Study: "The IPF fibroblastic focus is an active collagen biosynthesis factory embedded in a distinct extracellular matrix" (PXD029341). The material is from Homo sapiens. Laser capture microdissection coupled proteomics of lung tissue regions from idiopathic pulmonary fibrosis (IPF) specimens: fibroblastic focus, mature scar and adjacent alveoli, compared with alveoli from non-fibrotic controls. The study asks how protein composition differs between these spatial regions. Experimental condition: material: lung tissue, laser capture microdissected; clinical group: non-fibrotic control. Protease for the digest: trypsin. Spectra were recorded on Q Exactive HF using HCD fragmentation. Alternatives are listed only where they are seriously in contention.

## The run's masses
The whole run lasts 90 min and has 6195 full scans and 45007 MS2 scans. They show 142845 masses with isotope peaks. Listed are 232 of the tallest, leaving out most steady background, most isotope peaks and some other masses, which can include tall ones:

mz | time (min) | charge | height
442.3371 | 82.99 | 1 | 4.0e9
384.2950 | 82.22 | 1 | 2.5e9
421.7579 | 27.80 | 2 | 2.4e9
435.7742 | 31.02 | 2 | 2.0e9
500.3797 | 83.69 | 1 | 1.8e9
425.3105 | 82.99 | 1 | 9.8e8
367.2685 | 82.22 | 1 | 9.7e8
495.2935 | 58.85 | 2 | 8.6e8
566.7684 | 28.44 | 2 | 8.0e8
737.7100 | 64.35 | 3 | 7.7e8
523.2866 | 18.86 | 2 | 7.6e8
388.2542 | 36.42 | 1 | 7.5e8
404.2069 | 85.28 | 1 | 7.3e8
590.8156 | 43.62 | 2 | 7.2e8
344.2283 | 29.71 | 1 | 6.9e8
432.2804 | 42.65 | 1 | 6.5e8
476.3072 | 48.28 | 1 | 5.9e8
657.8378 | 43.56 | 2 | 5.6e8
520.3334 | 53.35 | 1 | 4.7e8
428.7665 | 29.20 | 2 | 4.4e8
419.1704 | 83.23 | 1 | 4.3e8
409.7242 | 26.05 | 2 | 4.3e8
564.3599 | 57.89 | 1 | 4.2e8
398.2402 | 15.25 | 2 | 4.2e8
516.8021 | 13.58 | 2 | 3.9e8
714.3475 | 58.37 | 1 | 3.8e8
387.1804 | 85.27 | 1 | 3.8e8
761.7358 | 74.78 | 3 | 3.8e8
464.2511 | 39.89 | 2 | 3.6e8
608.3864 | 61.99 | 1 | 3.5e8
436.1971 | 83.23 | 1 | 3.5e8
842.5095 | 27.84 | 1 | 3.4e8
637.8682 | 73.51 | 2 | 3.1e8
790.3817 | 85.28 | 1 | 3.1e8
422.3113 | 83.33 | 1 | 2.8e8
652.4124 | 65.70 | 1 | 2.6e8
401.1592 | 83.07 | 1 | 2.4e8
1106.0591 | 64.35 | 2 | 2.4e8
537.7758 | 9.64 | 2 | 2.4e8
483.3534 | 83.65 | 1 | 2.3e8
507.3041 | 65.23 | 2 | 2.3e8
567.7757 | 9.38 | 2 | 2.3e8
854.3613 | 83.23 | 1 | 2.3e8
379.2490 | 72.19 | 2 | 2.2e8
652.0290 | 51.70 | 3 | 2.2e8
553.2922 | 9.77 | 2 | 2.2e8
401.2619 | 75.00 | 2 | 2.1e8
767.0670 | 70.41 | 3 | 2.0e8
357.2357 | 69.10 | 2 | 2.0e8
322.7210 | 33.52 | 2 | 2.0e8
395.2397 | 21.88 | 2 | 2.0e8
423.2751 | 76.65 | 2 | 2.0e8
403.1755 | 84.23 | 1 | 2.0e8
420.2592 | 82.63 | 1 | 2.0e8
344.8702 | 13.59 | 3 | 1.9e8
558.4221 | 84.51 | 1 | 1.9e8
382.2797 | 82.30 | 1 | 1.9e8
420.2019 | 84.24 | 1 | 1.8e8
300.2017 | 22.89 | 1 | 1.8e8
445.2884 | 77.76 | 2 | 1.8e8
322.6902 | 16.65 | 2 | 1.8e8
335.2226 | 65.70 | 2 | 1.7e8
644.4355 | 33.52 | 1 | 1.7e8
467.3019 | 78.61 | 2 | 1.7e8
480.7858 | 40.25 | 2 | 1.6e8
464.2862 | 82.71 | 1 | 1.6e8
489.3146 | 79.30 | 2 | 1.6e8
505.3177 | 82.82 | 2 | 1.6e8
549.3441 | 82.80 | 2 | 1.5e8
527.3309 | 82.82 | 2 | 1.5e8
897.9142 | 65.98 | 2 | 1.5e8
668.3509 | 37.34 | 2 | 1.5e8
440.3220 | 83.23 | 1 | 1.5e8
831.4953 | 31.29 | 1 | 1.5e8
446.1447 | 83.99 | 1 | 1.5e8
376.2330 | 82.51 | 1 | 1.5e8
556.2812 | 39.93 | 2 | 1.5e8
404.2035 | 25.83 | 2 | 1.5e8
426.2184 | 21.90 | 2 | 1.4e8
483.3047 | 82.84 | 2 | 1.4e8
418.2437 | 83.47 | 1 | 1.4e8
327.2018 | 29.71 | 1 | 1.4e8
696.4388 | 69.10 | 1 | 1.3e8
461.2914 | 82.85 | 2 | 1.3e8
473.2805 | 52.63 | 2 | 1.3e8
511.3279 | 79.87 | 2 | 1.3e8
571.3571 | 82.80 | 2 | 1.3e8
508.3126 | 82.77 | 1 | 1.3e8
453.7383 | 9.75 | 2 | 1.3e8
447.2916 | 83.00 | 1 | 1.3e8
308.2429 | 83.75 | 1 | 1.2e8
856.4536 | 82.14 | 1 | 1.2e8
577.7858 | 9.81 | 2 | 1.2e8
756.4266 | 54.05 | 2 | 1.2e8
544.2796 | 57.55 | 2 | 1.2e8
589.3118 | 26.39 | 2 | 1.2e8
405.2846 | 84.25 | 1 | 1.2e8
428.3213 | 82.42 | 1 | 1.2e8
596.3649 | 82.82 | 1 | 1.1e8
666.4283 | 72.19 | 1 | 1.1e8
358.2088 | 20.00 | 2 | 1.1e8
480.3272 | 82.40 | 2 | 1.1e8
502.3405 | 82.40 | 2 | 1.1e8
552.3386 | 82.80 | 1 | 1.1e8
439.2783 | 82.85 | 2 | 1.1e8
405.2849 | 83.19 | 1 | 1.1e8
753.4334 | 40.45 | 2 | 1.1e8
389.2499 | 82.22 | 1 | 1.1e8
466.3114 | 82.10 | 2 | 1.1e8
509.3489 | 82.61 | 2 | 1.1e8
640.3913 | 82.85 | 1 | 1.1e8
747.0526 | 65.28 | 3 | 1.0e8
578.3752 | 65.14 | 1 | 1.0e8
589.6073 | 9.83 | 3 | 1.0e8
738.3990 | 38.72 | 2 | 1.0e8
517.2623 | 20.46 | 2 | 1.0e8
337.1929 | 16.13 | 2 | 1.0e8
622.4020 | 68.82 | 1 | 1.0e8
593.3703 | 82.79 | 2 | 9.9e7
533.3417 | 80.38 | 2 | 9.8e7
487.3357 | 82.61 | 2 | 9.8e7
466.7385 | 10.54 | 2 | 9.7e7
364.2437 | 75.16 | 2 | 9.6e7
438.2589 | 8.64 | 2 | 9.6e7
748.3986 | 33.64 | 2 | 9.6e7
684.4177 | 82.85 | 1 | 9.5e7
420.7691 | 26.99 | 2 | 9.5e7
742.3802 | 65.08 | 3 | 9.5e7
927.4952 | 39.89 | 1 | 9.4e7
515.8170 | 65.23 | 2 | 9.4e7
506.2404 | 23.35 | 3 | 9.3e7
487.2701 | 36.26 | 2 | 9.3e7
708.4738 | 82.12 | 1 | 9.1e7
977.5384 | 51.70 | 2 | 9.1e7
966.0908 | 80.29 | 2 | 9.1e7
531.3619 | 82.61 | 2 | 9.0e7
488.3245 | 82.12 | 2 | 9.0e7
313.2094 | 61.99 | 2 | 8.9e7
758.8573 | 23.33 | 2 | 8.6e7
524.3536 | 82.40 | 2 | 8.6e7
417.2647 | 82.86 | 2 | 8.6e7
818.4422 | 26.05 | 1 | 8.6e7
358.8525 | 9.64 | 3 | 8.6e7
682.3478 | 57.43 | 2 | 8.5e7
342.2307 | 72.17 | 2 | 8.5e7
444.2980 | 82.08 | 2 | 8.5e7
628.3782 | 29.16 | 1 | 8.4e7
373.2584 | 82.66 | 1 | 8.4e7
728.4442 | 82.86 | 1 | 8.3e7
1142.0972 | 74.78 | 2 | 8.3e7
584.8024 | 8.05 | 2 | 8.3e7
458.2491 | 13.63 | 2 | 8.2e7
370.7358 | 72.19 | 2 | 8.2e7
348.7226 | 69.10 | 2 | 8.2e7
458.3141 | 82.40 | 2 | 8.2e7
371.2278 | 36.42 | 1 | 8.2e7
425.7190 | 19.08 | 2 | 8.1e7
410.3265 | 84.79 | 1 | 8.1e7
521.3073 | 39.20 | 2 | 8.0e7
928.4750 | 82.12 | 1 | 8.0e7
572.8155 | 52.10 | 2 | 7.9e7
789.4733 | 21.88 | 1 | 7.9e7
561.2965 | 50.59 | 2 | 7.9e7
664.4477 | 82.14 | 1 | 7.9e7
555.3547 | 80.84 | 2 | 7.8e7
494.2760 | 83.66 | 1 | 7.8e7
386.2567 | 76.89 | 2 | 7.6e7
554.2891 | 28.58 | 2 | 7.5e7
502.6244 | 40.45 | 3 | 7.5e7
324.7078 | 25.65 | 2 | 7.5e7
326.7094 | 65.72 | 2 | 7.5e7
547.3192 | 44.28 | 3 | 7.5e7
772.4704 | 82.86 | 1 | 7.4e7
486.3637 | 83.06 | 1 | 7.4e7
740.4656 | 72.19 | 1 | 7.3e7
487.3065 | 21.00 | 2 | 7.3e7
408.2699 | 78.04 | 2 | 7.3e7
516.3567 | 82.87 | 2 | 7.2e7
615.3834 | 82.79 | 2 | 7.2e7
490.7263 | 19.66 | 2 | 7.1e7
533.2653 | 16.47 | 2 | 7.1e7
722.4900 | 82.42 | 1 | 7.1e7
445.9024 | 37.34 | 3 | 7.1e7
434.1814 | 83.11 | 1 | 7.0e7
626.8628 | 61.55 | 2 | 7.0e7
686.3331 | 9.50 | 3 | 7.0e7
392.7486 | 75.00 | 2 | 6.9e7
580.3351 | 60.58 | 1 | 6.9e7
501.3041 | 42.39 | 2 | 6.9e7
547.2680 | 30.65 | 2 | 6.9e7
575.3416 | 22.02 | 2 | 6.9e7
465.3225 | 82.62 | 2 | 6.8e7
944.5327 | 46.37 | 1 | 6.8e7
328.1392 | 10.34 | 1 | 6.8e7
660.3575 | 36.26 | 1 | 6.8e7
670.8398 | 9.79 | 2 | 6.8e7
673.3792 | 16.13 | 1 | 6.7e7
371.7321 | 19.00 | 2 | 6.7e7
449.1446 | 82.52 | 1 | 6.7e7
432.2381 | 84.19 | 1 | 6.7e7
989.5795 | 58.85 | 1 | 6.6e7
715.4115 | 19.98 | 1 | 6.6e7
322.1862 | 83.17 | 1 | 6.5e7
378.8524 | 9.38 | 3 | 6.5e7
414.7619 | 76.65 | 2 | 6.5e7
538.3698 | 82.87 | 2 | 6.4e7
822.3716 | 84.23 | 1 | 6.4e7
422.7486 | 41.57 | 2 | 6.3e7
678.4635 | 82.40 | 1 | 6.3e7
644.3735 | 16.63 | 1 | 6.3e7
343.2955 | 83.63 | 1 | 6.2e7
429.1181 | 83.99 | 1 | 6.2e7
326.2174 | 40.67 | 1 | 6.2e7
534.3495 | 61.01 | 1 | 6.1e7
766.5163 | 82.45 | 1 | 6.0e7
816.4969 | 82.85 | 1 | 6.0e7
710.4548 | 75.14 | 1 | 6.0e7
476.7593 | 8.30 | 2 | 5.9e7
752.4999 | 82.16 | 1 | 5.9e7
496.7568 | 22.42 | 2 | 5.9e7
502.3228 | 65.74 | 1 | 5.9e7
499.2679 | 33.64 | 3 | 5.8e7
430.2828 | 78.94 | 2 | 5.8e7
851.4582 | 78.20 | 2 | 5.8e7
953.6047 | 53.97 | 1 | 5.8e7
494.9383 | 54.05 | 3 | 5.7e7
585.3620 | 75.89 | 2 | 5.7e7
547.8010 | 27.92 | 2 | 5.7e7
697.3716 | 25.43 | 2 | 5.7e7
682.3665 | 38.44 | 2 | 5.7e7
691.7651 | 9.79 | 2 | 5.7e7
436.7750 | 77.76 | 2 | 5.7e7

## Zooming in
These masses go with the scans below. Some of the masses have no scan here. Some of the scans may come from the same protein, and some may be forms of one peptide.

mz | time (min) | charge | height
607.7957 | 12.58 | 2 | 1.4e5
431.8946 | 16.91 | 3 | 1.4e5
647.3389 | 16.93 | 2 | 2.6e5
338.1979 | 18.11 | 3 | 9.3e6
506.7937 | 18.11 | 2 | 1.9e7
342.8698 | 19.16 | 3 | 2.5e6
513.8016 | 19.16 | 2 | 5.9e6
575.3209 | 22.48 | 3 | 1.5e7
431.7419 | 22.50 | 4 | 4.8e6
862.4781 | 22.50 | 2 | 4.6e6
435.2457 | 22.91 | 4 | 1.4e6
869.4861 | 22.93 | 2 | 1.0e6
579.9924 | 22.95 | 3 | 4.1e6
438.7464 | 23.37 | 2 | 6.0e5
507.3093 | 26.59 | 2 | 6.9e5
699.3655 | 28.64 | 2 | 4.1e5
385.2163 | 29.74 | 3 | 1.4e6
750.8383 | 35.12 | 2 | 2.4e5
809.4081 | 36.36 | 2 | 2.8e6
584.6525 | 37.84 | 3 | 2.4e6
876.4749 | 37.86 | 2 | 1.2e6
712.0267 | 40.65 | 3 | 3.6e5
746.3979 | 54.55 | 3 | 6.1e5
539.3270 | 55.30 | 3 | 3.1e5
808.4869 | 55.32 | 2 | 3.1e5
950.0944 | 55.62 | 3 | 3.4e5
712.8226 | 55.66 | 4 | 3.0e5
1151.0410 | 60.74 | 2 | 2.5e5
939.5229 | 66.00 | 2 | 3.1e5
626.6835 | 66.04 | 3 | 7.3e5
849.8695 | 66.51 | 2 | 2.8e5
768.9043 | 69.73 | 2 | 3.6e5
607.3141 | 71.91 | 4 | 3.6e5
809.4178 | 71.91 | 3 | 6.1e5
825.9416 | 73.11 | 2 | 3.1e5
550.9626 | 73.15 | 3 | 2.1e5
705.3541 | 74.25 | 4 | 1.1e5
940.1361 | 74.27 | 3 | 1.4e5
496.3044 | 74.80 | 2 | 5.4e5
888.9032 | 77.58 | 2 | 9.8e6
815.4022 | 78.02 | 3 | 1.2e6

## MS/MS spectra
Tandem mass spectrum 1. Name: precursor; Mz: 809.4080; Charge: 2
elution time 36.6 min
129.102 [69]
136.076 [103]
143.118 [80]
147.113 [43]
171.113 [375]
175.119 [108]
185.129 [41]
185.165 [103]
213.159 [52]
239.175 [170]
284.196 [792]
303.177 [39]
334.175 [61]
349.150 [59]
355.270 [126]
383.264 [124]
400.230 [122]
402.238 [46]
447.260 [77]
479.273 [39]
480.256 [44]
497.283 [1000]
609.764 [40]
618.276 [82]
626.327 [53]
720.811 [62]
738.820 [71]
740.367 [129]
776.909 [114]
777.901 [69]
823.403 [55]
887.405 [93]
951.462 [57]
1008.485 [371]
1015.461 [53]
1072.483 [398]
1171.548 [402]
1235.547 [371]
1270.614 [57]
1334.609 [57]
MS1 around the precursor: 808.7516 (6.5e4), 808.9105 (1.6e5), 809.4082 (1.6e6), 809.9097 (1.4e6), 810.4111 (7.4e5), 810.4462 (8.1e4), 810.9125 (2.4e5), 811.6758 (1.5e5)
Fragment ions:
y1 +R	175.119
y3 +GA	303.177
y4 +P	400.230
y5 +P	497.283
y6 +E	626.327
y7 +N	740.367
y8 +M[Oxidation]	887.405
y9 +Q	1015.461
y10 +G	1072.483
y11 +Y	1235.547
y11²⁺	618.276
y12 +V	1334.609
b2 +VA	171.113
b3 +L	284.196
b4 +V	383.264
y5-NH3	480.256
y8-CH4SO	823.403
y9-CH4SO	951.462
y10-CH4SO	1008.485
y11-CH4SO	1171.548
y11-NH3²⁺	609.764
y12-CH4SO	1270.614
a2	143.118
a4	355.270
internal AL	185.129
internal LV-CO	185.165
internal LV	213.159
internal YGQ	349.150
internal ALVY	447.260
imm(Y)	136.076
Best candidate: VALVYGQM[Oxidation]NEPPGAR
Match confidence: 99%

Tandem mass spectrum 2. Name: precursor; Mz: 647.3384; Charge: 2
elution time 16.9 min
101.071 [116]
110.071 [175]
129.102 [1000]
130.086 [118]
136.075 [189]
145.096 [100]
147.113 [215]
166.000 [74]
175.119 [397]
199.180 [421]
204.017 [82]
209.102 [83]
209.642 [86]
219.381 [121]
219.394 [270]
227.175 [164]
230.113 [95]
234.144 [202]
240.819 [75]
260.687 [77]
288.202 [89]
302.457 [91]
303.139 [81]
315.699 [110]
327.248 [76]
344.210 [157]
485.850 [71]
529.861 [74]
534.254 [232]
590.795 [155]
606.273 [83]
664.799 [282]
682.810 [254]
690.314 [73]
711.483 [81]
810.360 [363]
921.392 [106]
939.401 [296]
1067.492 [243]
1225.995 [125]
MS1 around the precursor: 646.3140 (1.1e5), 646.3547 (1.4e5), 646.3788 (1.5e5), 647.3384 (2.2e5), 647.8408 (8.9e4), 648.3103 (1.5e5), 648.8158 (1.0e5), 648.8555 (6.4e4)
Fragment ions:
y1 +K	147.113
y2 +S	234.144
y5 +ENE	606.273
y7 +GF	810.360
y8 +E	939.401
y9 +K	1067.492
y9²⁺	534.254
y10²⁺ +L	590.795
b2 +LL	227.175
y1-H2O	129.102
y1-NH3	130.086
y8-H2O	921.392
a2	199.180
Best candidate: LLKEGFENESK
Match confidence: 99%

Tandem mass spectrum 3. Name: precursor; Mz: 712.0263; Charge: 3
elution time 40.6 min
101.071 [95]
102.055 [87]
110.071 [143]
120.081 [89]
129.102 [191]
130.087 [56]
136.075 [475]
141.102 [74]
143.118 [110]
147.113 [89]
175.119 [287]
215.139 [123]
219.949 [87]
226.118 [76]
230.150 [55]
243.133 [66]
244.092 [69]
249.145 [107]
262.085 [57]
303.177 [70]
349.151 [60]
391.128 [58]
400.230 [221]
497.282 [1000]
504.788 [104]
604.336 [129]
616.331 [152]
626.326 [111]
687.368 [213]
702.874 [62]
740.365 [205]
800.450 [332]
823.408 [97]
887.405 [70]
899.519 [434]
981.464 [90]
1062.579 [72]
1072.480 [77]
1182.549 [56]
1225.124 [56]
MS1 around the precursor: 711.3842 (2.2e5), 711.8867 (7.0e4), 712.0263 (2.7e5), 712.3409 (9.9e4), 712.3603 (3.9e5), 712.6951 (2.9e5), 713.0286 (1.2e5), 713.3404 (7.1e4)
Fragment ions: none made
Best candidate: no peptide assigned

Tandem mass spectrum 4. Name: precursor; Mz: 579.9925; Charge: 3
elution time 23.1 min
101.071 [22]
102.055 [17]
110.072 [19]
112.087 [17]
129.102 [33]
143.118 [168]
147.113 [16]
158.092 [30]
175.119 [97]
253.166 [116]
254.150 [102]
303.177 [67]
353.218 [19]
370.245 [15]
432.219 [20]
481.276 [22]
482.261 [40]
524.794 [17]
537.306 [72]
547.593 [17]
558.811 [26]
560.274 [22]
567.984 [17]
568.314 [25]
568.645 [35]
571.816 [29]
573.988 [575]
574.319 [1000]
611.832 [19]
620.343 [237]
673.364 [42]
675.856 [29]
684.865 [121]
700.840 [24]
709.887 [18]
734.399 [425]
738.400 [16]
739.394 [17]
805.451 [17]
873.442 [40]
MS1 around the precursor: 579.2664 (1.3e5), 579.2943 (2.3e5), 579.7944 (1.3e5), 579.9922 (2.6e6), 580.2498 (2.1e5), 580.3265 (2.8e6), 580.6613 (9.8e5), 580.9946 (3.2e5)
Fragment ions:
y1 +R	175.119
y3 +GA	303.177
y4 +E	432.219
y5 +Q	560.274
y6 +L	673.364
y8 +AE	873.442
y10²⁺ +LR	571.816
y11²⁺ +P	620.343
y12²⁺ +E	684.865
y13²⁺ +V	734.399
y14²⁺ +K[Methyl]	805.451
y14³⁺	537.306
b3 +QK[Methyl]V	370.245
y1-NH3	158.092
y11-NH3²⁺	611.832
y12-H2O²⁺	675.856
b2-H2O	253.166
b2-NH3	254.150
b3-NH3	353.218
b4-H2O	481.276
b4-NH3	482.261
b9-NH3²⁺	524.794
b12-NH3²⁺	709.887
b13-NH3²⁺	738.400
a1	101.071
precursor-H2O³⁺	573.988
precursor-NH3³⁺	574.319
imm(E)	102.055
imm(R-NH3)	112.087
Best candidate: QK[Methyl]VEPLRAELQEGAR
Match confidence: 90%

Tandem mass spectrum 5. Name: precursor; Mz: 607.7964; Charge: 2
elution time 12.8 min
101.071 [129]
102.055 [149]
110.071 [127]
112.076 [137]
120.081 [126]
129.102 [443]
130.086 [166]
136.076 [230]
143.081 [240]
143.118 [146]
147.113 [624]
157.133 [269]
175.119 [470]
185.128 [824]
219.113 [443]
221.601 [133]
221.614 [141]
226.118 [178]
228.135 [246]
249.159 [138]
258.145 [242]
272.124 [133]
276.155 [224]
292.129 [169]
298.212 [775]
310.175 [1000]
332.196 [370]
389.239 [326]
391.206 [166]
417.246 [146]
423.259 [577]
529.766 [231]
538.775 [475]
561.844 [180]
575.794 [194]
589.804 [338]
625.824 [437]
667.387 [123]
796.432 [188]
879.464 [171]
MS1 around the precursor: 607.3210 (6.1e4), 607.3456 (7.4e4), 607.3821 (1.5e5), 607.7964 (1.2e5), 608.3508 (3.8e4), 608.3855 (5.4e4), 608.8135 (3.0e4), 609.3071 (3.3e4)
Fragment ions:
y1 +R	175.119
y3 +LE	417.246
y5 +HL	667.387
y6 +E	796.432
b2 +AA	143.081
b3 +E	272.124
y7-CH4SO	879.464
precursor-CH4SO²⁺	575.794
imm(E)	102.055
imm(H)	110.071
Best candidate: AAEM[Oxidation]EHLLER
Match confidence: 90%

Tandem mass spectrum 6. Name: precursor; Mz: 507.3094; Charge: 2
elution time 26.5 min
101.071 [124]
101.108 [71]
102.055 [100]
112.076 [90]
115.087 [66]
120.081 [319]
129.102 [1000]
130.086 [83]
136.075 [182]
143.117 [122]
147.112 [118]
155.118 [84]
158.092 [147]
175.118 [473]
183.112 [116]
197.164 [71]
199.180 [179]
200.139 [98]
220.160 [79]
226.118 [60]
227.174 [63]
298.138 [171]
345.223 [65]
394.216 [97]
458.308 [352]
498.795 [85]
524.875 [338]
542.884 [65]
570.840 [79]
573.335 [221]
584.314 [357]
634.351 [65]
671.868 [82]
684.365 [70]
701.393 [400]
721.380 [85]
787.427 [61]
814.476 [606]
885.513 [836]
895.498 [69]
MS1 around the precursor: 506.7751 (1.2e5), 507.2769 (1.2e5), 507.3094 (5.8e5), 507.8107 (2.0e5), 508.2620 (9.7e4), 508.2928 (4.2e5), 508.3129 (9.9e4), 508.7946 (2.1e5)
Fragment ions:
y1 +R	175.118
y3 +GL	345.223
y4 +L	458.308
y5 +D	573.335
y6 +Q	701.393
y7 +L	814.476
y8 +A	885.513
b2 +KA	200.139
y1-NH3	158.092
y6-NH3	684.365
b2-NH3	183.112
a1	101.108
precursor-NH3²⁺	498.795
imm(Q)	101.071
Best candidate: KALQDLGLR
Match confidence: 99%

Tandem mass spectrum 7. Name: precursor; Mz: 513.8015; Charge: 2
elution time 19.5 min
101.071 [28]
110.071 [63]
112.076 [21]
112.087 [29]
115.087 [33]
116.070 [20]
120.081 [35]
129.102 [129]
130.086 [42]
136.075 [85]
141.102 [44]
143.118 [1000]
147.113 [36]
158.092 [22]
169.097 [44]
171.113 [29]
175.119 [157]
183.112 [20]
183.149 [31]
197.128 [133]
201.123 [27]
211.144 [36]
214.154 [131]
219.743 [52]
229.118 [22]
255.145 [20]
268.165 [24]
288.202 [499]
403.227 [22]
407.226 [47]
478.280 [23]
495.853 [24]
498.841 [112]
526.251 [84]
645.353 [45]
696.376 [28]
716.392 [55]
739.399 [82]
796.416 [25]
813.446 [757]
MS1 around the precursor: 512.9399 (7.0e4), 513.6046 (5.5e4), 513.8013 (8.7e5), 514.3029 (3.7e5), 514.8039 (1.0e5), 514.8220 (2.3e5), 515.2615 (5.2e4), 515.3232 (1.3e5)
Fragment ions:
y1 +R	175.119
y2 +L	288.202
y3 +D	403.227
y5 +LE	645.353
y6 +A	716.392
y7 +P	813.446
y7²⁺	407.226
y8²⁺ +K[Methyl]	478.280
b2 +AK[Methyl]	214.154
b7	739.399
y1-NH3	158.092
y7-NH3	796.416
b2-NH3	197.128
b4-NH3²⁺	183.112
internal PA-CO	141.102
internal PA	169.097
internal DL-CO	201.123
internal DL	229.118
internal PALED	526.251
imm(R-NH3)	112.087
Best candidate: AK[Methyl]PALEDLR
Match confidence: 90%

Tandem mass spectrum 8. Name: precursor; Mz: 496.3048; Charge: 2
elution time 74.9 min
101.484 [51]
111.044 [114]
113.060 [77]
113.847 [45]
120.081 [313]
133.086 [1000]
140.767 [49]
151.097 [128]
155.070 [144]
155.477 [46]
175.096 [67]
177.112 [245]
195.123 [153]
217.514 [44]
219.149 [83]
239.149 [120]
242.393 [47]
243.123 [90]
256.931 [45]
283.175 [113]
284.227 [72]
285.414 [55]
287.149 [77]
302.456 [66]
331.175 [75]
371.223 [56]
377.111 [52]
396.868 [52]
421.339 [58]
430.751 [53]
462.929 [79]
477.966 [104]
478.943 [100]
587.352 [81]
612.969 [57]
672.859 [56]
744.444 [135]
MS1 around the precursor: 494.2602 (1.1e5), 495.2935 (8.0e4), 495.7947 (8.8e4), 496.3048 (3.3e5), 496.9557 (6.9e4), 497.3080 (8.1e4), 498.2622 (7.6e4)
Fragment ions: none made
Best candidate: no reliable match

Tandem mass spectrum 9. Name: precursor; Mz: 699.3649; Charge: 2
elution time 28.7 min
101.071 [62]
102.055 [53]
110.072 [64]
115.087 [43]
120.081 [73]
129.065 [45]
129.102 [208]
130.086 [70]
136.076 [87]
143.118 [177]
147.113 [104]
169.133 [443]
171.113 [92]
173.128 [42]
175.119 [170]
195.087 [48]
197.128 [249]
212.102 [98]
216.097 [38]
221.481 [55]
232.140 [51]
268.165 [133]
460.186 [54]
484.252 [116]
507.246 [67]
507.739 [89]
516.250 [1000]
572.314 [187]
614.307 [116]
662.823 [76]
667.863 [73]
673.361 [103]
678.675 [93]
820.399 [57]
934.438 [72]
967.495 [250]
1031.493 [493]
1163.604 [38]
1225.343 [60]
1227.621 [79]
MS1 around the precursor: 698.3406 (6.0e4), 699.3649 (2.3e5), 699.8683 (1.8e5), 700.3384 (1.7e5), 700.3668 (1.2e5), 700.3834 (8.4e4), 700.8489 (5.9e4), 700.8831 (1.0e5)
Fragment ions:
y1 +R	175.119
y2 +G	232.140
y6	572.314
y7 +T	673.361
y8 +M[Oxidation]	820.399
y9 +N	934.438
y10 +P	1031.493
y10²⁺	516.250
y12 +PV	1227.621
y12²⁺	614.307
b2 +AV	171.113
b3 +P	268.165
y10-CH4SO	967.495
y10-CH4SO²⁺	484.252
y10-H2O²⁺	507.246
y10-NH3²⁺	507.739
a2	143.118
internal VP-CO	169.133
internal VP	197.128
internal PN	212.102
internal PNM[Oxidation]T	460.186
Best candidate: AVPVPNM[Oxidation]TPSGVGR
Match confidence: 99%

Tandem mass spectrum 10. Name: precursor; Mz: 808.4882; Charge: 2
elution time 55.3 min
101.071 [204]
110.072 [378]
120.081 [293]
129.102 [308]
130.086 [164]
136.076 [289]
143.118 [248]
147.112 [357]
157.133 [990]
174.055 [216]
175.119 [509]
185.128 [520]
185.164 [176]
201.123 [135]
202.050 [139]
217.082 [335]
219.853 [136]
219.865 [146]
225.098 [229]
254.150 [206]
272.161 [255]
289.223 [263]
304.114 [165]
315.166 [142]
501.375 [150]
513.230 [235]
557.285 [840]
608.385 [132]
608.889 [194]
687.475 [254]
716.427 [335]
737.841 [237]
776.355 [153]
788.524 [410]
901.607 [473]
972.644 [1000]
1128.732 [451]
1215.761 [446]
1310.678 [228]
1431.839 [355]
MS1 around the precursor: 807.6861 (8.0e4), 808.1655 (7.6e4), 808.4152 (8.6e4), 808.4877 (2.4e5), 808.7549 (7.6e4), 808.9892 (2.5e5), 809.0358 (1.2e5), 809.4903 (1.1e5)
Fragment ions:
y1 +K	147.112
y2 +K[Methyl]	289.223
y4 +LV	501.375
y6 +SV	687.475
y7 +T	788.524
y8 +L	901.607
y9 +A	972.644
y11 +GV	1128.732
y12 +S	1215.761
y12²⁺	608.385
y14 +SE	1431.839
y14²⁺	716.427
b2 +AI	185.128
b3 +S	272.161
y1-H2O	129.102
y1-NH3	130.086
b3-H2O	254.150
a2	157.133
internal IS	201.123
internal SE	217.082
internal SES	304.114
internal SGVA	315.166
y12²⁺ isotope	608.889
Best candidate: AISESGVALTSVLVK[Methyl]K
Match confidence: 90%

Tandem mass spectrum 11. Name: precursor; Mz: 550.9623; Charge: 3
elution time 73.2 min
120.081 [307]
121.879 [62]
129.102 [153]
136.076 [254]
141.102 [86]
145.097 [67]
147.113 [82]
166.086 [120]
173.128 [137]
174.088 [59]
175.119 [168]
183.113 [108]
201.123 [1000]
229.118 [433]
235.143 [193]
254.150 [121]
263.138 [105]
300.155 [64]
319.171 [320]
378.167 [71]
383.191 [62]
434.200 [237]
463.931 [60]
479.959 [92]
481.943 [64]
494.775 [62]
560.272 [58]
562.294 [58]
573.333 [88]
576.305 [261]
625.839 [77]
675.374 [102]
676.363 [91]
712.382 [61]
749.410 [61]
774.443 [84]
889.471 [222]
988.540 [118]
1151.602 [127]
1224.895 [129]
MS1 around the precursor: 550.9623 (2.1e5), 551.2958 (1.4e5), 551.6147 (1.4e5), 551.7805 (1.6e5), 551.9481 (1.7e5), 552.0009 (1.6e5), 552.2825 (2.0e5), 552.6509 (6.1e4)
Fragment ions:
y1 +R	175.119
y3 +SG	319.171
y4 +D	434.200
y5 +K	562.294
y6 +L	675.374
y7 +V	774.443
y8 +D	889.471
y9 +V	988.540
y9²⁺	494.775
y10 +Y	1151.602
y10²⁺	576.305
y11²⁺ +V	625.839
y12²⁺ +T	676.363
b2 +DL	229.118
b3 +A	300.155
b4-H2O	383.191
a2	201.123
internal VY-CO	235.143
internal VY	263.138
internal YVD	378.167
imm(Y)	136.076
Best candidate: DLATVYVDVLKDSGR
Match confidence: 99%

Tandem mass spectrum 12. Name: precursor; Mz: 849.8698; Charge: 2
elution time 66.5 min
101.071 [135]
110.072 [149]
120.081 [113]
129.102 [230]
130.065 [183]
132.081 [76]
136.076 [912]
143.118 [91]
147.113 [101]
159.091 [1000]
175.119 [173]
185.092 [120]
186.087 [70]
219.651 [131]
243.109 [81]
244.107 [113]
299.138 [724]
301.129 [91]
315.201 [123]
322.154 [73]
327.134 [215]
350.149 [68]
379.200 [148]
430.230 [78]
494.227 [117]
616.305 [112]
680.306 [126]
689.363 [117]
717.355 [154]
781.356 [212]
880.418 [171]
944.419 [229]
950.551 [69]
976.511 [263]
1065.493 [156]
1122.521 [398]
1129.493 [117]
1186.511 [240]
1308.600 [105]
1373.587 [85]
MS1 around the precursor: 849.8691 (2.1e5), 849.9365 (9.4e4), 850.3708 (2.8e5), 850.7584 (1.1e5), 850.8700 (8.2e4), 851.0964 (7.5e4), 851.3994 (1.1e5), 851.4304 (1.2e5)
Fragment ions: none made
Best candidate: unidentified

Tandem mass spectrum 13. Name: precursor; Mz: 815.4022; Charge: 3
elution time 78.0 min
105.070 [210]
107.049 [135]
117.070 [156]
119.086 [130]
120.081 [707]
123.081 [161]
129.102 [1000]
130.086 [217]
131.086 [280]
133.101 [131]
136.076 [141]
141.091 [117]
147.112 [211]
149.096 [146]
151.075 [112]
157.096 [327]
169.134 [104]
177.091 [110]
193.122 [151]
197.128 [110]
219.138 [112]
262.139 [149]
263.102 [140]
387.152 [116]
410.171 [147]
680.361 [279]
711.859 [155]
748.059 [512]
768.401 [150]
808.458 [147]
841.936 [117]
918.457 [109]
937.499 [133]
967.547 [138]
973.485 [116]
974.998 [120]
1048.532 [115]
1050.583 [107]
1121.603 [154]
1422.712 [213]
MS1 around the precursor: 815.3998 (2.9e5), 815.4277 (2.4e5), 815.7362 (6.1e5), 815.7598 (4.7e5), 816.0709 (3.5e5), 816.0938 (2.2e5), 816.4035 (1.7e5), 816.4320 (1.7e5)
Fragment ions:
y1 +K	147.112
y6	680.361
y7 +K	808.458
y8 +E	937.499
y9 +I	1050.583
y13	1422.712
y13²⁺	711.859
y14²⁺ +I	768.401
y15²⁺ +F	841.936
b2 +GV	157.096
b4 +DD	387.152
y1-NH3	130.086
a2	129.102
internal DF	263.102
internal DFF	410.171
imm(F)	120.081
imm(Y)	136.076
Best candidate: GVDDLDFFIGDEAIEKPTYATK
Match confidence: 99%

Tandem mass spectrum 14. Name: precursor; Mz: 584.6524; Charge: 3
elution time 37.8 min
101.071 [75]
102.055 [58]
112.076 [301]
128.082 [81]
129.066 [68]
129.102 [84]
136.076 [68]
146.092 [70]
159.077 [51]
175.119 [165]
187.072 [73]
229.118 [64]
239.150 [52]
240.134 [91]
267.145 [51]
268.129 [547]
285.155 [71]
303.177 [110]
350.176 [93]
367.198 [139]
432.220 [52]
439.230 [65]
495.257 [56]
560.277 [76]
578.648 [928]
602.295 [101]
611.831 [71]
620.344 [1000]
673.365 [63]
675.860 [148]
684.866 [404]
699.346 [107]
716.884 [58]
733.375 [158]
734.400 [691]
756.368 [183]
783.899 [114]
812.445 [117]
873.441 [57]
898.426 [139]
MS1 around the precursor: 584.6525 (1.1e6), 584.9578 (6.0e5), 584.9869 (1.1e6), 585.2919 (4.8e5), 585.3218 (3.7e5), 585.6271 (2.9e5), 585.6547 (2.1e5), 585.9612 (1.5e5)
Compared with scan 4, this peptide measures about 13.98 Da heavier. Shared peaks include that scan's y3, y4, y5, y6, y8, y11²⁺, y12²⁺ and y13²⁺. Shifted by that mass, divided by the ion's charge: scan 4's y14²⁺ to 812.445.
Fragment ions:
y1 +R	175.119
y3 +GA	303.177
y4 +E	432.220
y5 +Q	560.277
y6 +L	673.365
y8 +AE	873.441
y11²⁺ +PLR	620.344
y12²⁺ +E	684.866
y13²⁺ +V	734.400
y14²⁺ +K[Formyl]	812.445
b2 +QK[Formyl]	285.155
y11-NH3²⁺	611.831
y12-H2O²⁺	675.860
b2-H2O	267.145
b2-NH3	268.129
b3-NH3	367.198
b4-H2O	495.257
a1	101.071
precursor-H2O³⁺	578.648
internal GA	129.066
internal EG-CO	159.077
internal EG	187.072
internal VE	229.118
imm(E)	102.055
Best candidate: QK[Formyl]VEPLRAELQEGAR
Match confidence: 85%

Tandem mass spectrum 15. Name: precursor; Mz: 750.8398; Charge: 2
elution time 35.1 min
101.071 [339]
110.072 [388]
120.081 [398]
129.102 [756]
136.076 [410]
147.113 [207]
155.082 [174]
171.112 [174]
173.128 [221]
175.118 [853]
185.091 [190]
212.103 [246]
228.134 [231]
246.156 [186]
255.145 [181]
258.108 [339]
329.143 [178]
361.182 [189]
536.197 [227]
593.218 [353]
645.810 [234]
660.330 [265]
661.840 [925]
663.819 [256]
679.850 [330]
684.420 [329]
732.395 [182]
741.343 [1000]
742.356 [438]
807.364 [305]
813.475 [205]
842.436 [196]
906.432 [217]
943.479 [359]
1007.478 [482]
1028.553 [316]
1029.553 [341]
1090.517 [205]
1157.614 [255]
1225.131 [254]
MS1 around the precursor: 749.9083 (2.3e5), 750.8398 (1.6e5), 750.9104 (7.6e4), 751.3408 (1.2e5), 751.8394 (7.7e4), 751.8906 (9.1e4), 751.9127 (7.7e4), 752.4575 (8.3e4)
Fragment ions:
y1 +R	175.118
y3 +GE	361.182
y6 +ADL	660.330
y7 +M[Oxidation]	807.364
y8 +V	906.432
y9 +T	1007.478
y8-CH4SO	842.436
y9-CH4SO	943.479
y10-CH4SO	1090.517
b3-H2O	258.108
b4-H2O	329.143
Best candidate: SSTAM[Oxidation]TVM[Oxidation]ADLGER
Match confidence: 90%

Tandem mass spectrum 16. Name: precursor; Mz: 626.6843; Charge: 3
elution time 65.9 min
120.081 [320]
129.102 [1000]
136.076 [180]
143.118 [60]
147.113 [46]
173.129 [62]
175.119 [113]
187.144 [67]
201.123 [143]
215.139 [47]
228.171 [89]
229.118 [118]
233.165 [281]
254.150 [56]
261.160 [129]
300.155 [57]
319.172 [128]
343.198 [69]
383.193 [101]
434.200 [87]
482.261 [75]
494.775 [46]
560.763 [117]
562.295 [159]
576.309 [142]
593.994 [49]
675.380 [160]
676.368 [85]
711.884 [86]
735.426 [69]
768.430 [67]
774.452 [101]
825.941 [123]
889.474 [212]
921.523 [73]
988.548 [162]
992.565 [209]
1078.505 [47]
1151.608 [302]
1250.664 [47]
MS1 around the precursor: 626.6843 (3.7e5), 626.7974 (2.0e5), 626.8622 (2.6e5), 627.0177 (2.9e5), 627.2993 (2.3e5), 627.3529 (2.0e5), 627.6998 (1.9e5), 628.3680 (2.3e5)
Compared with scan 11, the neutral mass is about 227.17 Da heavier. Recurring here: that scan's y6, y7, y8, y9, y9²⁺, y10, y10²⁺ and y12²⁺.
Fragment ions:
y1 +R	175.119
y3 +SG	319.172
y4 +D	434.200
y5 +K	562.295
y6 +L	675.380
y7 +V	774.452
y8 +D	889.474
y9 +V	988.548
y9²⁺	494.775
y10 +Y	1151.608
y10²⁺	576.309
y11 +V	1250.664
y12²⁺ +T	676.368
y13²⁺ +A	711.884
y14²⁺ +L	768.430
y15²⁺ +D	825.941
b2 +VK	228.171
b3 +D	343.198
internal TV-CO	173.129
internal TV	201.123
internal DL	229.118
internal DLA	300.155
imm(Y)	136.076
Best candidate: VKDLATVYVDVLKDSGR
Match confidence: 99%

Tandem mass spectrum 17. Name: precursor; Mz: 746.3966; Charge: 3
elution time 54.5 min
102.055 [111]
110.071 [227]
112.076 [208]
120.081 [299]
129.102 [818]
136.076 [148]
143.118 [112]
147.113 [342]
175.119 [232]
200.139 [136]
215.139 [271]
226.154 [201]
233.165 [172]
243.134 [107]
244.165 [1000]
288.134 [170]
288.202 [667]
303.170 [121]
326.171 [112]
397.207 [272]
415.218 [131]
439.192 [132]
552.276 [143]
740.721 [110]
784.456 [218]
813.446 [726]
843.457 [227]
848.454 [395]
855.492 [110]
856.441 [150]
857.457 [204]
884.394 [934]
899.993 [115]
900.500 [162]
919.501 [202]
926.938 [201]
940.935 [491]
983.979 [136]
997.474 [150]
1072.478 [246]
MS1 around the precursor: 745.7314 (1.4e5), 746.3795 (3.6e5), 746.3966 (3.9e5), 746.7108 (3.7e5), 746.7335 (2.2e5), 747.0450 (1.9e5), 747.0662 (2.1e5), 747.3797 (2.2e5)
Fragment ions:
y1 +R	175.119
y2 +L	288.202
y7	813.446
y15²⁺	843.457
y16²⁺ +L	899.993
b4	439.192
b5 +L	552.276
precursor-NH3³⁺	740.721
imm(E)	102.055
imm(H)	110.071
y16²⁺ isotope	900.500
Best candidate: ATEHLSTLSEKAK[Formyl]PALEDLR
Match confidence: 15%
Other possibilities: ATEHLSTLSEK[Formyl]AKPALEDLR 15%
The doubt is over which residue is modified.

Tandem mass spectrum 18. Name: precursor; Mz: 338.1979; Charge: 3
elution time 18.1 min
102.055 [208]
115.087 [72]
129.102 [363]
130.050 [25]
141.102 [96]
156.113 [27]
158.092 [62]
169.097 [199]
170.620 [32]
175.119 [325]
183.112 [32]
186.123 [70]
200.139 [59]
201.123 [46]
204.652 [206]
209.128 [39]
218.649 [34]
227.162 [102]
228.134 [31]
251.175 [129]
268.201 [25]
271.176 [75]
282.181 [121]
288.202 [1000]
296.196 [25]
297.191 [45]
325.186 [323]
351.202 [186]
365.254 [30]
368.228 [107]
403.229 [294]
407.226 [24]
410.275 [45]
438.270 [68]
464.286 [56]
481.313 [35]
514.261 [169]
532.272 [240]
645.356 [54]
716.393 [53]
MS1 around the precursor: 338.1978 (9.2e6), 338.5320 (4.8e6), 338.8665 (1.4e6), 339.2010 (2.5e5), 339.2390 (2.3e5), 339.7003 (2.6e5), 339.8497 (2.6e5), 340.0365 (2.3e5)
Against scan 7, the neutral mass is about 14.02 Da lighter. Shared peaks include that scan's y1, y2, y3, y5, y6 and y7²⁺. Shifted by that mass: scan 7's b2 to 200.139.
Fragment ions:
y1 +R	175.119
y2 +L	288.202
y3 +D	403.229
y4 +E	532.272
y5 +L	645.356
y6 +A	716.393
y7²⁺ +P	407.226
b2 +AK	200.139
b3 +P	297.191
b4 +A	368.228
b5 +L	481.313
y1-NH3	158.092
y2-NH3	271.176
y4-H2O	514.261
b2-NH3	183.112
b4-NH3	351.202
b5-NH3	464.286
internal PA-CO	141.102
internal PA	169.097
internal PAL	282.181
internal KPAL	410.275
imm(E)	102.055
Best candidate: AKPALEDLR
Match confidence: 95%

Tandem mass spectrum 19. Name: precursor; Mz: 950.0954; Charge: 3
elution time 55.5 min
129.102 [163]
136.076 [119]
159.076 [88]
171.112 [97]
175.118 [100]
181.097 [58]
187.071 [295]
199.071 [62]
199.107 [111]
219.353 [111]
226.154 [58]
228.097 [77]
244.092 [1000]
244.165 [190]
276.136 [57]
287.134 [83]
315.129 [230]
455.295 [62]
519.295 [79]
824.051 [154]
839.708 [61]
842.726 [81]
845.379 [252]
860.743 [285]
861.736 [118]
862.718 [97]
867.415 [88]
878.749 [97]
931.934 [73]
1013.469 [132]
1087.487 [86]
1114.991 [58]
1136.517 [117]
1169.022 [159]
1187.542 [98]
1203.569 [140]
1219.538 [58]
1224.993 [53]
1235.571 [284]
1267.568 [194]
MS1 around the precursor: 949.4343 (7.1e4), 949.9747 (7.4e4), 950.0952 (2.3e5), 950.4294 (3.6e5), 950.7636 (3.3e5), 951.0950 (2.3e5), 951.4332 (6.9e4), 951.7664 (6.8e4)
Fragment ions:
y2 +PK	244.165
y4 +M[Oxidation]K	519.295
y14²⁺	867.415
y15²⁺ +E	931.934
y16²⁺ +Y	1013.469
y20²⁺	1267.568
b2 +DA	187.071
b3 +G	244.092
b4 +A	315.129
y1-H2O	129.102
y2-H2O	226.154
y4-CH4SO	455.295
y20-CH4SO²⁺	1235.571
a2	159.076
a4	287.134
internal PT-CO	171.112
internal PT-H2O	181.097
internal PT	199.107
internal FQ	276.136
imm(Y)	136.076
Best candidate: DAGAPTYM[Oxidation]YEFQYRPSFSSDM[Oxidation]KPK
Match confidence: 90%

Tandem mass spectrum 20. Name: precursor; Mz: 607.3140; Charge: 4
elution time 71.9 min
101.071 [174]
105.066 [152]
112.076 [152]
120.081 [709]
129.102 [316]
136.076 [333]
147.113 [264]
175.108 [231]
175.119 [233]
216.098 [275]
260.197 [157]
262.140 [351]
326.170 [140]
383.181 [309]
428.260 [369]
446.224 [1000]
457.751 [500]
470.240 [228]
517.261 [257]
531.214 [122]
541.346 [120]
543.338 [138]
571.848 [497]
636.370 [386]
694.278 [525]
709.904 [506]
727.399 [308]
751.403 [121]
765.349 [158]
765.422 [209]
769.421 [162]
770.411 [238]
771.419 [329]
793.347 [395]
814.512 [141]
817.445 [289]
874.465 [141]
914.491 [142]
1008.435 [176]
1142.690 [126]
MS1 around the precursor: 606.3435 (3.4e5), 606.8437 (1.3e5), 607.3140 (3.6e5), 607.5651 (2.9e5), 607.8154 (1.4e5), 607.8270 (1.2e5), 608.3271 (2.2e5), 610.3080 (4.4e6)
Fragment ions:
y1 +K	147.113
y2 +L	260.197
y7	814.512
y10²⁺ +SAL	543.338
y11 +G	1142.690
y11²⁺	571.848
y12²⁺ +E	636.370
y13²⁺ +F	709.904
y15²⁺ +SQ	817.445
b5	531.214
b6 +Y	694.278
b7 +V	793.347
b9 +SQ	1008.435
y1-H2O	129.102
y14-NH3²⁺	765.422
a7	765.349
internal SQ	216.098
imm(Q)	101.071
imm(F)	120.081
imm(Y)	136.076
Best candidate: DSGRDYVSQFEGSALGK[Methyl]QLNLK
Match confidence: 35%

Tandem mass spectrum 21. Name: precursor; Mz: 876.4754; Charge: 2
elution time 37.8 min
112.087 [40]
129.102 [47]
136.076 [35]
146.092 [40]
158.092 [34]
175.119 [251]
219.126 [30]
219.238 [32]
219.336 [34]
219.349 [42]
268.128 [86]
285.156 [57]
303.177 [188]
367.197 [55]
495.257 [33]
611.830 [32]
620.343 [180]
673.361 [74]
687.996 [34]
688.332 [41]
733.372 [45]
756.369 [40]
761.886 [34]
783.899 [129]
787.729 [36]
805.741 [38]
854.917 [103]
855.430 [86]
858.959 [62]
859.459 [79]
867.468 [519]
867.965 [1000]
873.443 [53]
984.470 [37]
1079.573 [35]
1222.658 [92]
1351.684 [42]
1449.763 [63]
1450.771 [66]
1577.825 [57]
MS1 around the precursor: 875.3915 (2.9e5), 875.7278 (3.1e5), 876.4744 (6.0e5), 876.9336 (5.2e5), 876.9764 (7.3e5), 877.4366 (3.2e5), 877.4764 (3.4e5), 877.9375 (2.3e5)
Fragment ions:
y1 +R	175.119
y3 +GA	303.177
y6 +LQE	673.361
y8 +AE	873.443
y11²⁺ +PLR	620.343
b2 +QK[Formyl]	285.156
b9	1079.573
b12 +LQE	1449.763
b14 +GA	1577.825
y1-NH3	158.092
y8-H2O	855.430
y11-NH3	1222.658
y11-NH3²⁺	611.830
y12-NH3	1351.684
y13-NH3	1450.771
b2-NH3	268.128
b3-NH3	367.197
b4-H2O	495.257
precursor-H2O²⁺	867.468
precursor-NH3²⁺	867.965
imm(R-NH3)	112.087
Best candidate: QK[Formyl]VEPLRAELQEGAR
Match confidence: 35%

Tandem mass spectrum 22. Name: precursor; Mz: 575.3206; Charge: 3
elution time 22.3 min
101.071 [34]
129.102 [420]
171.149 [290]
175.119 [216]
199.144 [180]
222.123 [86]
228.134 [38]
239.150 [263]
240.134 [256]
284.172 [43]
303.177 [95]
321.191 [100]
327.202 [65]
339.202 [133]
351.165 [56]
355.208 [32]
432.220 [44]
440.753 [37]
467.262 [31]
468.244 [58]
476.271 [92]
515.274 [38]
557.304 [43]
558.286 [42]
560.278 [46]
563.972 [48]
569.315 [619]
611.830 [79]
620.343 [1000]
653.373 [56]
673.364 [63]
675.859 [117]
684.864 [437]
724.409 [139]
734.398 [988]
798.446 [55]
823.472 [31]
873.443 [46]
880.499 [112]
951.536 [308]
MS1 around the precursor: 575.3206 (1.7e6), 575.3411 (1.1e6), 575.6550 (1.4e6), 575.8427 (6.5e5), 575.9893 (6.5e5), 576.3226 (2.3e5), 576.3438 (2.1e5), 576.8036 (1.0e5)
Relative to scan 4, this peptide measures about 14.02 Da lighter. Recurring here: that scan's y3, y4, y5, y6, y8, y11²⁺, y12²⁺ and y13²⁺. Shifted by that mass, divided by the ion's charge: that scan's y14²⁺ to 798.446.
Fragment ions:
y1 +R	175.119
y3 +GA	303.177
y4 +E	432.220
y5 +Q	560.278
y6 +L	673.364
y8 +AE	873.443
y9²⁺ +R	515.274
y11²⁺ +PL	620.343
y12²⁺ +E	684.864
y13²⁺ +V	734.398
y14²⁺ +K	798.446
y11-NH3²⁺	611.830
y12-H2O²⁺	675.859
b2-H2O	239.150
b2-NH3	240.134
b3-NH3	339.202
b4-H2O	467.262
b4-NH3	468.244
a1	101.071
precursor-H2O³⁺	569.315
Best candidate: QKVEPLRAELQEGAR
Match confidence: 99%
Further peaks fit a co-eluting peptide: VVAGVANALAHK, 2+, precursor 575.34. Ions: b2 199.144, y2 284.172, b4 327.202, y3 355.208, y6 653.373, y7 724.409, y8 823.472, y9 880.499, y10 951.536

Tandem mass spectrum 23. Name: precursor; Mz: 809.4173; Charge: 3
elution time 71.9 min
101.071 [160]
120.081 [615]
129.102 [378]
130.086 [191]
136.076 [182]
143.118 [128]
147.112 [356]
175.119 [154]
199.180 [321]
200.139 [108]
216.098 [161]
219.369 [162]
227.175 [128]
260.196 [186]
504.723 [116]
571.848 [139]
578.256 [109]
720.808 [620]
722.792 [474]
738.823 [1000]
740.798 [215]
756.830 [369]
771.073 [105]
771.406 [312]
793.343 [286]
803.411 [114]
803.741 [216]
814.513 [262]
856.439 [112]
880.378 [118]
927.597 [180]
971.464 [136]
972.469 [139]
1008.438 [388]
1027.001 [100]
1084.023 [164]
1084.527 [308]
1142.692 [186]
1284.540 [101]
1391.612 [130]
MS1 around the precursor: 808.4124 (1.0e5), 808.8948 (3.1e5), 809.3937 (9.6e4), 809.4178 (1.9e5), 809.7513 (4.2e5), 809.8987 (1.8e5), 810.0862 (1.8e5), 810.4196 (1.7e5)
Fragment ions:
y1 +K	147.112
y2 +L	260.196
y7	814.513
y8 +L	927.597
y11 +GSA	1142.692
y11²⁺	571.848
y21³⁺	771.073
b7	793.343
b8 +S	880.378
b9 +Q	1008.438
b9²⁺	504.723
b10²⁺ +F	578.256
b11 +E	1284.540
b19²⁺	1027.001
b20²⁺ +N	1084.023
y1-H2O	129.102
y1-NH3	130.086
precursor-H2O³⁺	803.411
precursor-NH3³⁺	803.741
internal GK[Methyl]	200.139
internal SQ	216.098
imm(Q)	101.071
imm(F)	120.081
imm(Y)	136.076
b20²⁺ isotope	1084.527
Best candidate: DSGRDYVSQFEGSALGK[Methyl]QLNLK
Match confidence: 35%

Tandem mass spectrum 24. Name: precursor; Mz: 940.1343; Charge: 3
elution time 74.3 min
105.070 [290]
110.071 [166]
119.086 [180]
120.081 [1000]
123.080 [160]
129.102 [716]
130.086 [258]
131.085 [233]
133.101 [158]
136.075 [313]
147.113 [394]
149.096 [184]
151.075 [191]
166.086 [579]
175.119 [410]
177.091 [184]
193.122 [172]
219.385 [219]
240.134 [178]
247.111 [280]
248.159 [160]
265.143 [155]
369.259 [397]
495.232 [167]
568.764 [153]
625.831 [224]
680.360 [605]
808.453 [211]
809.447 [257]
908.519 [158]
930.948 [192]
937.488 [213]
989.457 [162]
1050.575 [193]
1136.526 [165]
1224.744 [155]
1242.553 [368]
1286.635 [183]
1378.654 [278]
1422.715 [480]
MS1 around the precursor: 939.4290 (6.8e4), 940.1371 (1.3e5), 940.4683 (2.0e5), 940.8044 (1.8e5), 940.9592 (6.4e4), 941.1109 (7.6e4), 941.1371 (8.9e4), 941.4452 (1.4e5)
Relative to scan 13, this peptide measures about 374.20 Da heavier. Recurring here: scan 13's y1, y6, y7, y8, y9 and y13.
Fragment ions:
y1 +K	147.113
y2 +T	248.159
y6	680.360
y7 +K	808.453
y8 +E	937.488
y9 +I	1050.575
y11²⁺ +EA	625.831
y13 +GD	1422.715
y23²⁺	1286.635
b2 +VM[Oxidation]	247.111
b9	989.457
b9²⁺	495.232
b10 +F	1136.526
b10²⁺	568.764
y1-H2O	129.102
y1-NH3	130.086
b12-H2O	1378.654
imm(F)	120.081
imm(Y)	136.075
Best candidate: VM[Oxidation]KGVDDLDFFIGDEAIEKPTYATK
Match confidence: 90%

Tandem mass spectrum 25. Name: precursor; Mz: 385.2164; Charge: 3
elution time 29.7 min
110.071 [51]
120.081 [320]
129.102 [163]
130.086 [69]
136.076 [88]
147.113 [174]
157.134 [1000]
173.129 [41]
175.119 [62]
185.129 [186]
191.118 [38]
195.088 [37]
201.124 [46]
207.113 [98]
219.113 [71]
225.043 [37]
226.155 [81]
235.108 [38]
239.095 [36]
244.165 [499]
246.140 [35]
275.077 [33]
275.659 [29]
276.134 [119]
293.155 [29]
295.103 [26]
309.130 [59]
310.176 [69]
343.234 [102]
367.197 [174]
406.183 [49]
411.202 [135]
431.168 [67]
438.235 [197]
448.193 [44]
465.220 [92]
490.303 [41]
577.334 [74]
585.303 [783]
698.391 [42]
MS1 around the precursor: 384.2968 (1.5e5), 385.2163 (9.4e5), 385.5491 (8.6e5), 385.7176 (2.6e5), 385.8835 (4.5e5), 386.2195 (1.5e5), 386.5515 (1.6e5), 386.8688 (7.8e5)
Fragment ions: none made
Best candidate: not identified

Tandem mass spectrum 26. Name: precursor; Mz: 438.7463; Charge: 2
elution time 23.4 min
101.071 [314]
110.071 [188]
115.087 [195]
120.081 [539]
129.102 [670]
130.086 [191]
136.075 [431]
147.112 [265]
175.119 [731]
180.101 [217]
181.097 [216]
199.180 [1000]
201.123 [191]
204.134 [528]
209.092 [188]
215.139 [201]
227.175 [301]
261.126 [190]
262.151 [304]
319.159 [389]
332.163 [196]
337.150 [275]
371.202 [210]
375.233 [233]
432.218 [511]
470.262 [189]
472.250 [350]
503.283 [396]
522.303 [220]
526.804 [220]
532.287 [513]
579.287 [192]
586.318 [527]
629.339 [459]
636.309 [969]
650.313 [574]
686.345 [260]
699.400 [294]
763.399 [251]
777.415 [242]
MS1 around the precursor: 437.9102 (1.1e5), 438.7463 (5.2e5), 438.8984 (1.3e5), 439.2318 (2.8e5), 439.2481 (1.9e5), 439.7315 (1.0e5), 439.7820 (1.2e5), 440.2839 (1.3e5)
Fragment ions:
y1 +K	147.112
y6	650.313
y7 +L	763.399
b2 +LL	227.175
y1-H2O	129.102
y1-NH3	130.086
a2	199.180
Best candidate: LLAATMEK
Match confidence: 85%
Further peaks fit a co-eluting peptide: RVDTVDPPYPR, 3+, precursor 438.90. Ions: y1 175.119, b3 371.202, b4 472.250, y4 532.287, y5 629.339, b6 686.345

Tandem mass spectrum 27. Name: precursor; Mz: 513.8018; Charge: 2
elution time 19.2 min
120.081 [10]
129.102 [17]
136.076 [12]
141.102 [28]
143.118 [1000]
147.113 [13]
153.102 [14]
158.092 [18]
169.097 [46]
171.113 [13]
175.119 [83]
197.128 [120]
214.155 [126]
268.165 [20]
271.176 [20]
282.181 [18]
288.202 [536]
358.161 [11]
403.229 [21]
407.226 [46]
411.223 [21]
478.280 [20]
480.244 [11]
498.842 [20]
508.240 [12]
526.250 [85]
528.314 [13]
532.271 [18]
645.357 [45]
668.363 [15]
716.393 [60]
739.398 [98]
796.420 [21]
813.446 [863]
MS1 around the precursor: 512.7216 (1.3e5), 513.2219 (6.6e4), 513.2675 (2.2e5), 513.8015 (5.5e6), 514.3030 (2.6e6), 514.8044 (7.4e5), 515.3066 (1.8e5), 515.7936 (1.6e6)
The same precursor as scan 7 and at about the same time. Shared peaks include that scan's y1, y2, y3, y5, y6, y7, y7²⁺ and y8²⁺.
Fragment ions:
y1 +R	175.119
y2 +L	288.202
y3 +D	403.229
y4 +E	532.271
y5 +L	645.357
y6 +A	716.393
y7 +P	813.446
y7²⁺	407.226
y8²⁺ +K[Methyl]	478.280
b2 +AK[Methyl]	214.155
b7	739.398
y1-NH3	158.092
y2-NH3	271.176
y7-NH3	796.420
b2-NH3	197.128
internal PA-CO	141.102
internal PA	169.097
internal PAL	282.181
internal LED	358.161
internal PALE	411.223
internal PALED	526.250
Best candidate: AK[Methyl]PALEDLR
Match confidence: 90%

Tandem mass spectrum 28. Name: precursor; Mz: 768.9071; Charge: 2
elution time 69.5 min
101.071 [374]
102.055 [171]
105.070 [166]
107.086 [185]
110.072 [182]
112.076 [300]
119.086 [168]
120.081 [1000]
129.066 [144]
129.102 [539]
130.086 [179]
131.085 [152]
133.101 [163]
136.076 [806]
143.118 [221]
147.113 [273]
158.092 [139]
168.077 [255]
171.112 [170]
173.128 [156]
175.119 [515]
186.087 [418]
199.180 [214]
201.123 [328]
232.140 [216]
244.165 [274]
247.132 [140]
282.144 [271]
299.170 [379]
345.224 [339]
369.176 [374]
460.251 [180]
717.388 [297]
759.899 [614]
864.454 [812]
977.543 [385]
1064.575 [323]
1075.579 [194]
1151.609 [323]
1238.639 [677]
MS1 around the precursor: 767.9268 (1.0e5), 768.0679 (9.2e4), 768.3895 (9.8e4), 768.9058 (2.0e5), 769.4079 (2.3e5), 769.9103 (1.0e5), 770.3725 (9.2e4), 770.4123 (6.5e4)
Fragment ions:
y1 +R	175.119
y2 +G	232.140
y3 +L	345.224
y4 +D	460.251
y6 +TK[Formyl]	717.388
y7 +F	864.454
y8 +I	977.543
y9 +S	1064.575
y10 +S	1151.609
y11 +S	1238.639
b2 +QG	186.087
b3 +L	299.170
b2-H2O	168.077
b3-NH3	282.144
b4-NH3	369.176
a1	101.071
a2	158.092
precursor-H2O²⁺	759.899
internal GL-CO	143.118
internal GL	171.112
internal LS-CO	173.128
internal LS	201.123
imm(F)	120.081
Best candidate: QGLSSSIFTK[Formyl]DLGR
Match confidence: 90%

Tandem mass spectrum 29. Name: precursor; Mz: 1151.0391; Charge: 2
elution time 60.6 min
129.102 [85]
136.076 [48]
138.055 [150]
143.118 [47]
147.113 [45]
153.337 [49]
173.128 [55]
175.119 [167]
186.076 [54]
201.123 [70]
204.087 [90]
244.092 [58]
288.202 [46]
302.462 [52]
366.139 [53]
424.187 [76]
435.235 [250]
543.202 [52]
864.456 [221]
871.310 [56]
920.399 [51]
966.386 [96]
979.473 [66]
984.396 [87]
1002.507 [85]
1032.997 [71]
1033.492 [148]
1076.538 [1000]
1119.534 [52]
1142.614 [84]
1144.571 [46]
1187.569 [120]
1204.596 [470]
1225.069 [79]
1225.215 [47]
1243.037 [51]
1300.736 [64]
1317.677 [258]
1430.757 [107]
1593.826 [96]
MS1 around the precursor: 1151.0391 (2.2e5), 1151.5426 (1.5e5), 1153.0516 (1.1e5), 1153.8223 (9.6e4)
Fragment ions:
y1 +R	175.119
y3 +PY	435.235
y7	864.456
y8 +D	979.473
y9 +P	1076.538
y10 +Q	1204.596
y11 +I	1317.677
y12 +L	1430.757
y13 +Y	1593.826
b3 +GGE	244.092
b8	871.310
b9 +L	984.396
y10-NH3	1187.569
b6-H2O	543.202
b9-CH4SO	920.399
b9-H2O	966.386
internal M[Oxidation]YL	424.187
imm(Y)	136.076
Best candidate: GGETSEM[Oxidation]YLIQPDSSVK[Formyl]PYR
Match confidence: 75%
Other possibilities: GGETSEM[Oxidation]YLIQPDSS[Formyl]VKPYR 5%; GGETSEM[Oxidation]YLIQPDS[Formyl]SVKPYR 5%
The doubt is over which residue is modified.

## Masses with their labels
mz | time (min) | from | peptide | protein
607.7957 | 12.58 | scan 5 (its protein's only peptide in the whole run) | AAEM[Oxidation]EHLLER | SYVN1 (rests on one peptide)
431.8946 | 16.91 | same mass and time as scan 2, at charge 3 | LLKEGFENESK | GBP2
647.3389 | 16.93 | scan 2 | LLKEGFENESK | GBP2
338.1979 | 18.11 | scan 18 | AKPALEDLR | APOA1
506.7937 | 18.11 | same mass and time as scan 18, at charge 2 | AKPALEDLR | APOA1
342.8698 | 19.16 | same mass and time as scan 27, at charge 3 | AK[Methyl]PALEDLR | APOA1
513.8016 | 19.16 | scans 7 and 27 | AK[Methyl]PALEDLR | APOA1
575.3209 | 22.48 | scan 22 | QKVEPLRAELQEGAR | APOA1
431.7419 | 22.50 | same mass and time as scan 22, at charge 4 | QKVEPLRAELQEGAR | APOA1
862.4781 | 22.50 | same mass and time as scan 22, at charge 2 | QKVEPLRAELQEGAR | APOA1
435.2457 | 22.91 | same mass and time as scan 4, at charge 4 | QK[Methyl]VEPLRAELQEGAR | APOA1
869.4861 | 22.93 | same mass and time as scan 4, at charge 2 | QK[Methyl]VEPLRAELQEGAR | APOA1
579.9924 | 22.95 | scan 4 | QK[Methyl]VEPLRAELQEGAR | APOA1
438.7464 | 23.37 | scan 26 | LLAATMEK | -
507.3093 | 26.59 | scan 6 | KALQDLGLR | DDAH2
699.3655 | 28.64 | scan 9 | AVPVPNM[Oxidation]TPSGVGR | PDXDC1
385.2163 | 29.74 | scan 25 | unknown | -
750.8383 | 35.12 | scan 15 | SSTAM[Oxidation]TVM[Oxidation]ADLGER | AGPAT2
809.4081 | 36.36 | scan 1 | VALVYGQM[Oxidation]NEPPGAR | ATP5F1B
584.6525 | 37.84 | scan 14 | QK[Formyl]VEPLRAELQEGAR | APOA1
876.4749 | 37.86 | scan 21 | QK[Formyl]VEPLRAELQEGAR (only a guess) | APOA1, if the peptide is right
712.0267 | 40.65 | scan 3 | unknown | -
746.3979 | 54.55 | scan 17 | ATEHLSTLSEKAK[Formyl]PALEDLR (only a guess) | APOA1, if the peptide is right
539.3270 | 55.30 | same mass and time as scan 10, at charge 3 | AISESGVALTSVLVK[Methyl]K | CES1 (or a close relative)
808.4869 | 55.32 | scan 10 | AISESGVALTSVLVK[Methyl]K | CES1 (or a close relative)
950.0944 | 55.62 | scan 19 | DAGAPTYM[Oxidation]YEFQYRPSFSSDM[Oxidation]KPK | CES1
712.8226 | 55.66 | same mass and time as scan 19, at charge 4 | DAGAPTYM[Oxidation]YEFQYRPSFSSDM[Oxidation]KPK | CES1
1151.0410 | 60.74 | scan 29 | GGETSEM[Oxidation]YLIQPDSSVK[Formyl]PYR (site uncertain) | FGB
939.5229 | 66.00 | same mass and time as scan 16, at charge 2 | VKDLATVYVDVLKDSGR | APOA1
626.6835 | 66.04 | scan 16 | VKDLATVYVDVLKDSGR | APOA1
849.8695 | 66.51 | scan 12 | unknown | -
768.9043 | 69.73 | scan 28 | QGLSSSIFTK[Formyl]DLGR | ALDH7A1
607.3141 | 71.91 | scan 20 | DSGRDYVSQFEGSALGK[Methyl]QLNLK (only a guess) | APOA1, if the peptide is right
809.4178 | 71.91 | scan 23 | DSGRDYVSQFEGSALGK[Methyl]QLNLK (only a guess) | APOA1, if the peptide is right
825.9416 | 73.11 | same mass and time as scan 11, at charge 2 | DLATVYVDVLKDSGR | APOA1
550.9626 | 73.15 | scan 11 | DLATVYVDVLKDSGR | APOA1
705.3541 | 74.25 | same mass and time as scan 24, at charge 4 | VM[Oxidation]KGVDDLDFFIGDEAIEKPTYATK | ACTR3
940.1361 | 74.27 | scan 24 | VM[Oxidation]KGVDDLDFFIGDEAIEKPTYATK | ACTR3
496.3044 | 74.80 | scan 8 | unknown | -
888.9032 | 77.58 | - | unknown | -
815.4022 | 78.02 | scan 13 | GVDDLDFFIGDEAIEKPTYATK | ACTR3

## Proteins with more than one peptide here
- Scans 4, 7, 11, 14, 16, 18, 22 and 27: 4 peptides of Apolipoprotein A-I (APOA1, P02647). These scans cover residues 35-51, 141-155 and 231-239 of its 267 residues. Scans 17, 20, 21 and 23 may belong here too.
- Scans 10 and 19: 2 peptides of Liver carboxylesterase 1 (CES1, P23141). These scans cover residues 243-258 and 439-462 of its 567 residues. 1 of the peptides could also come from a close relative.
- Scans 13 and 24: 2 peptides of Actin-related protein 3 (ACTR3, P61158). These scans cover residues 51-75 of its 418 residues.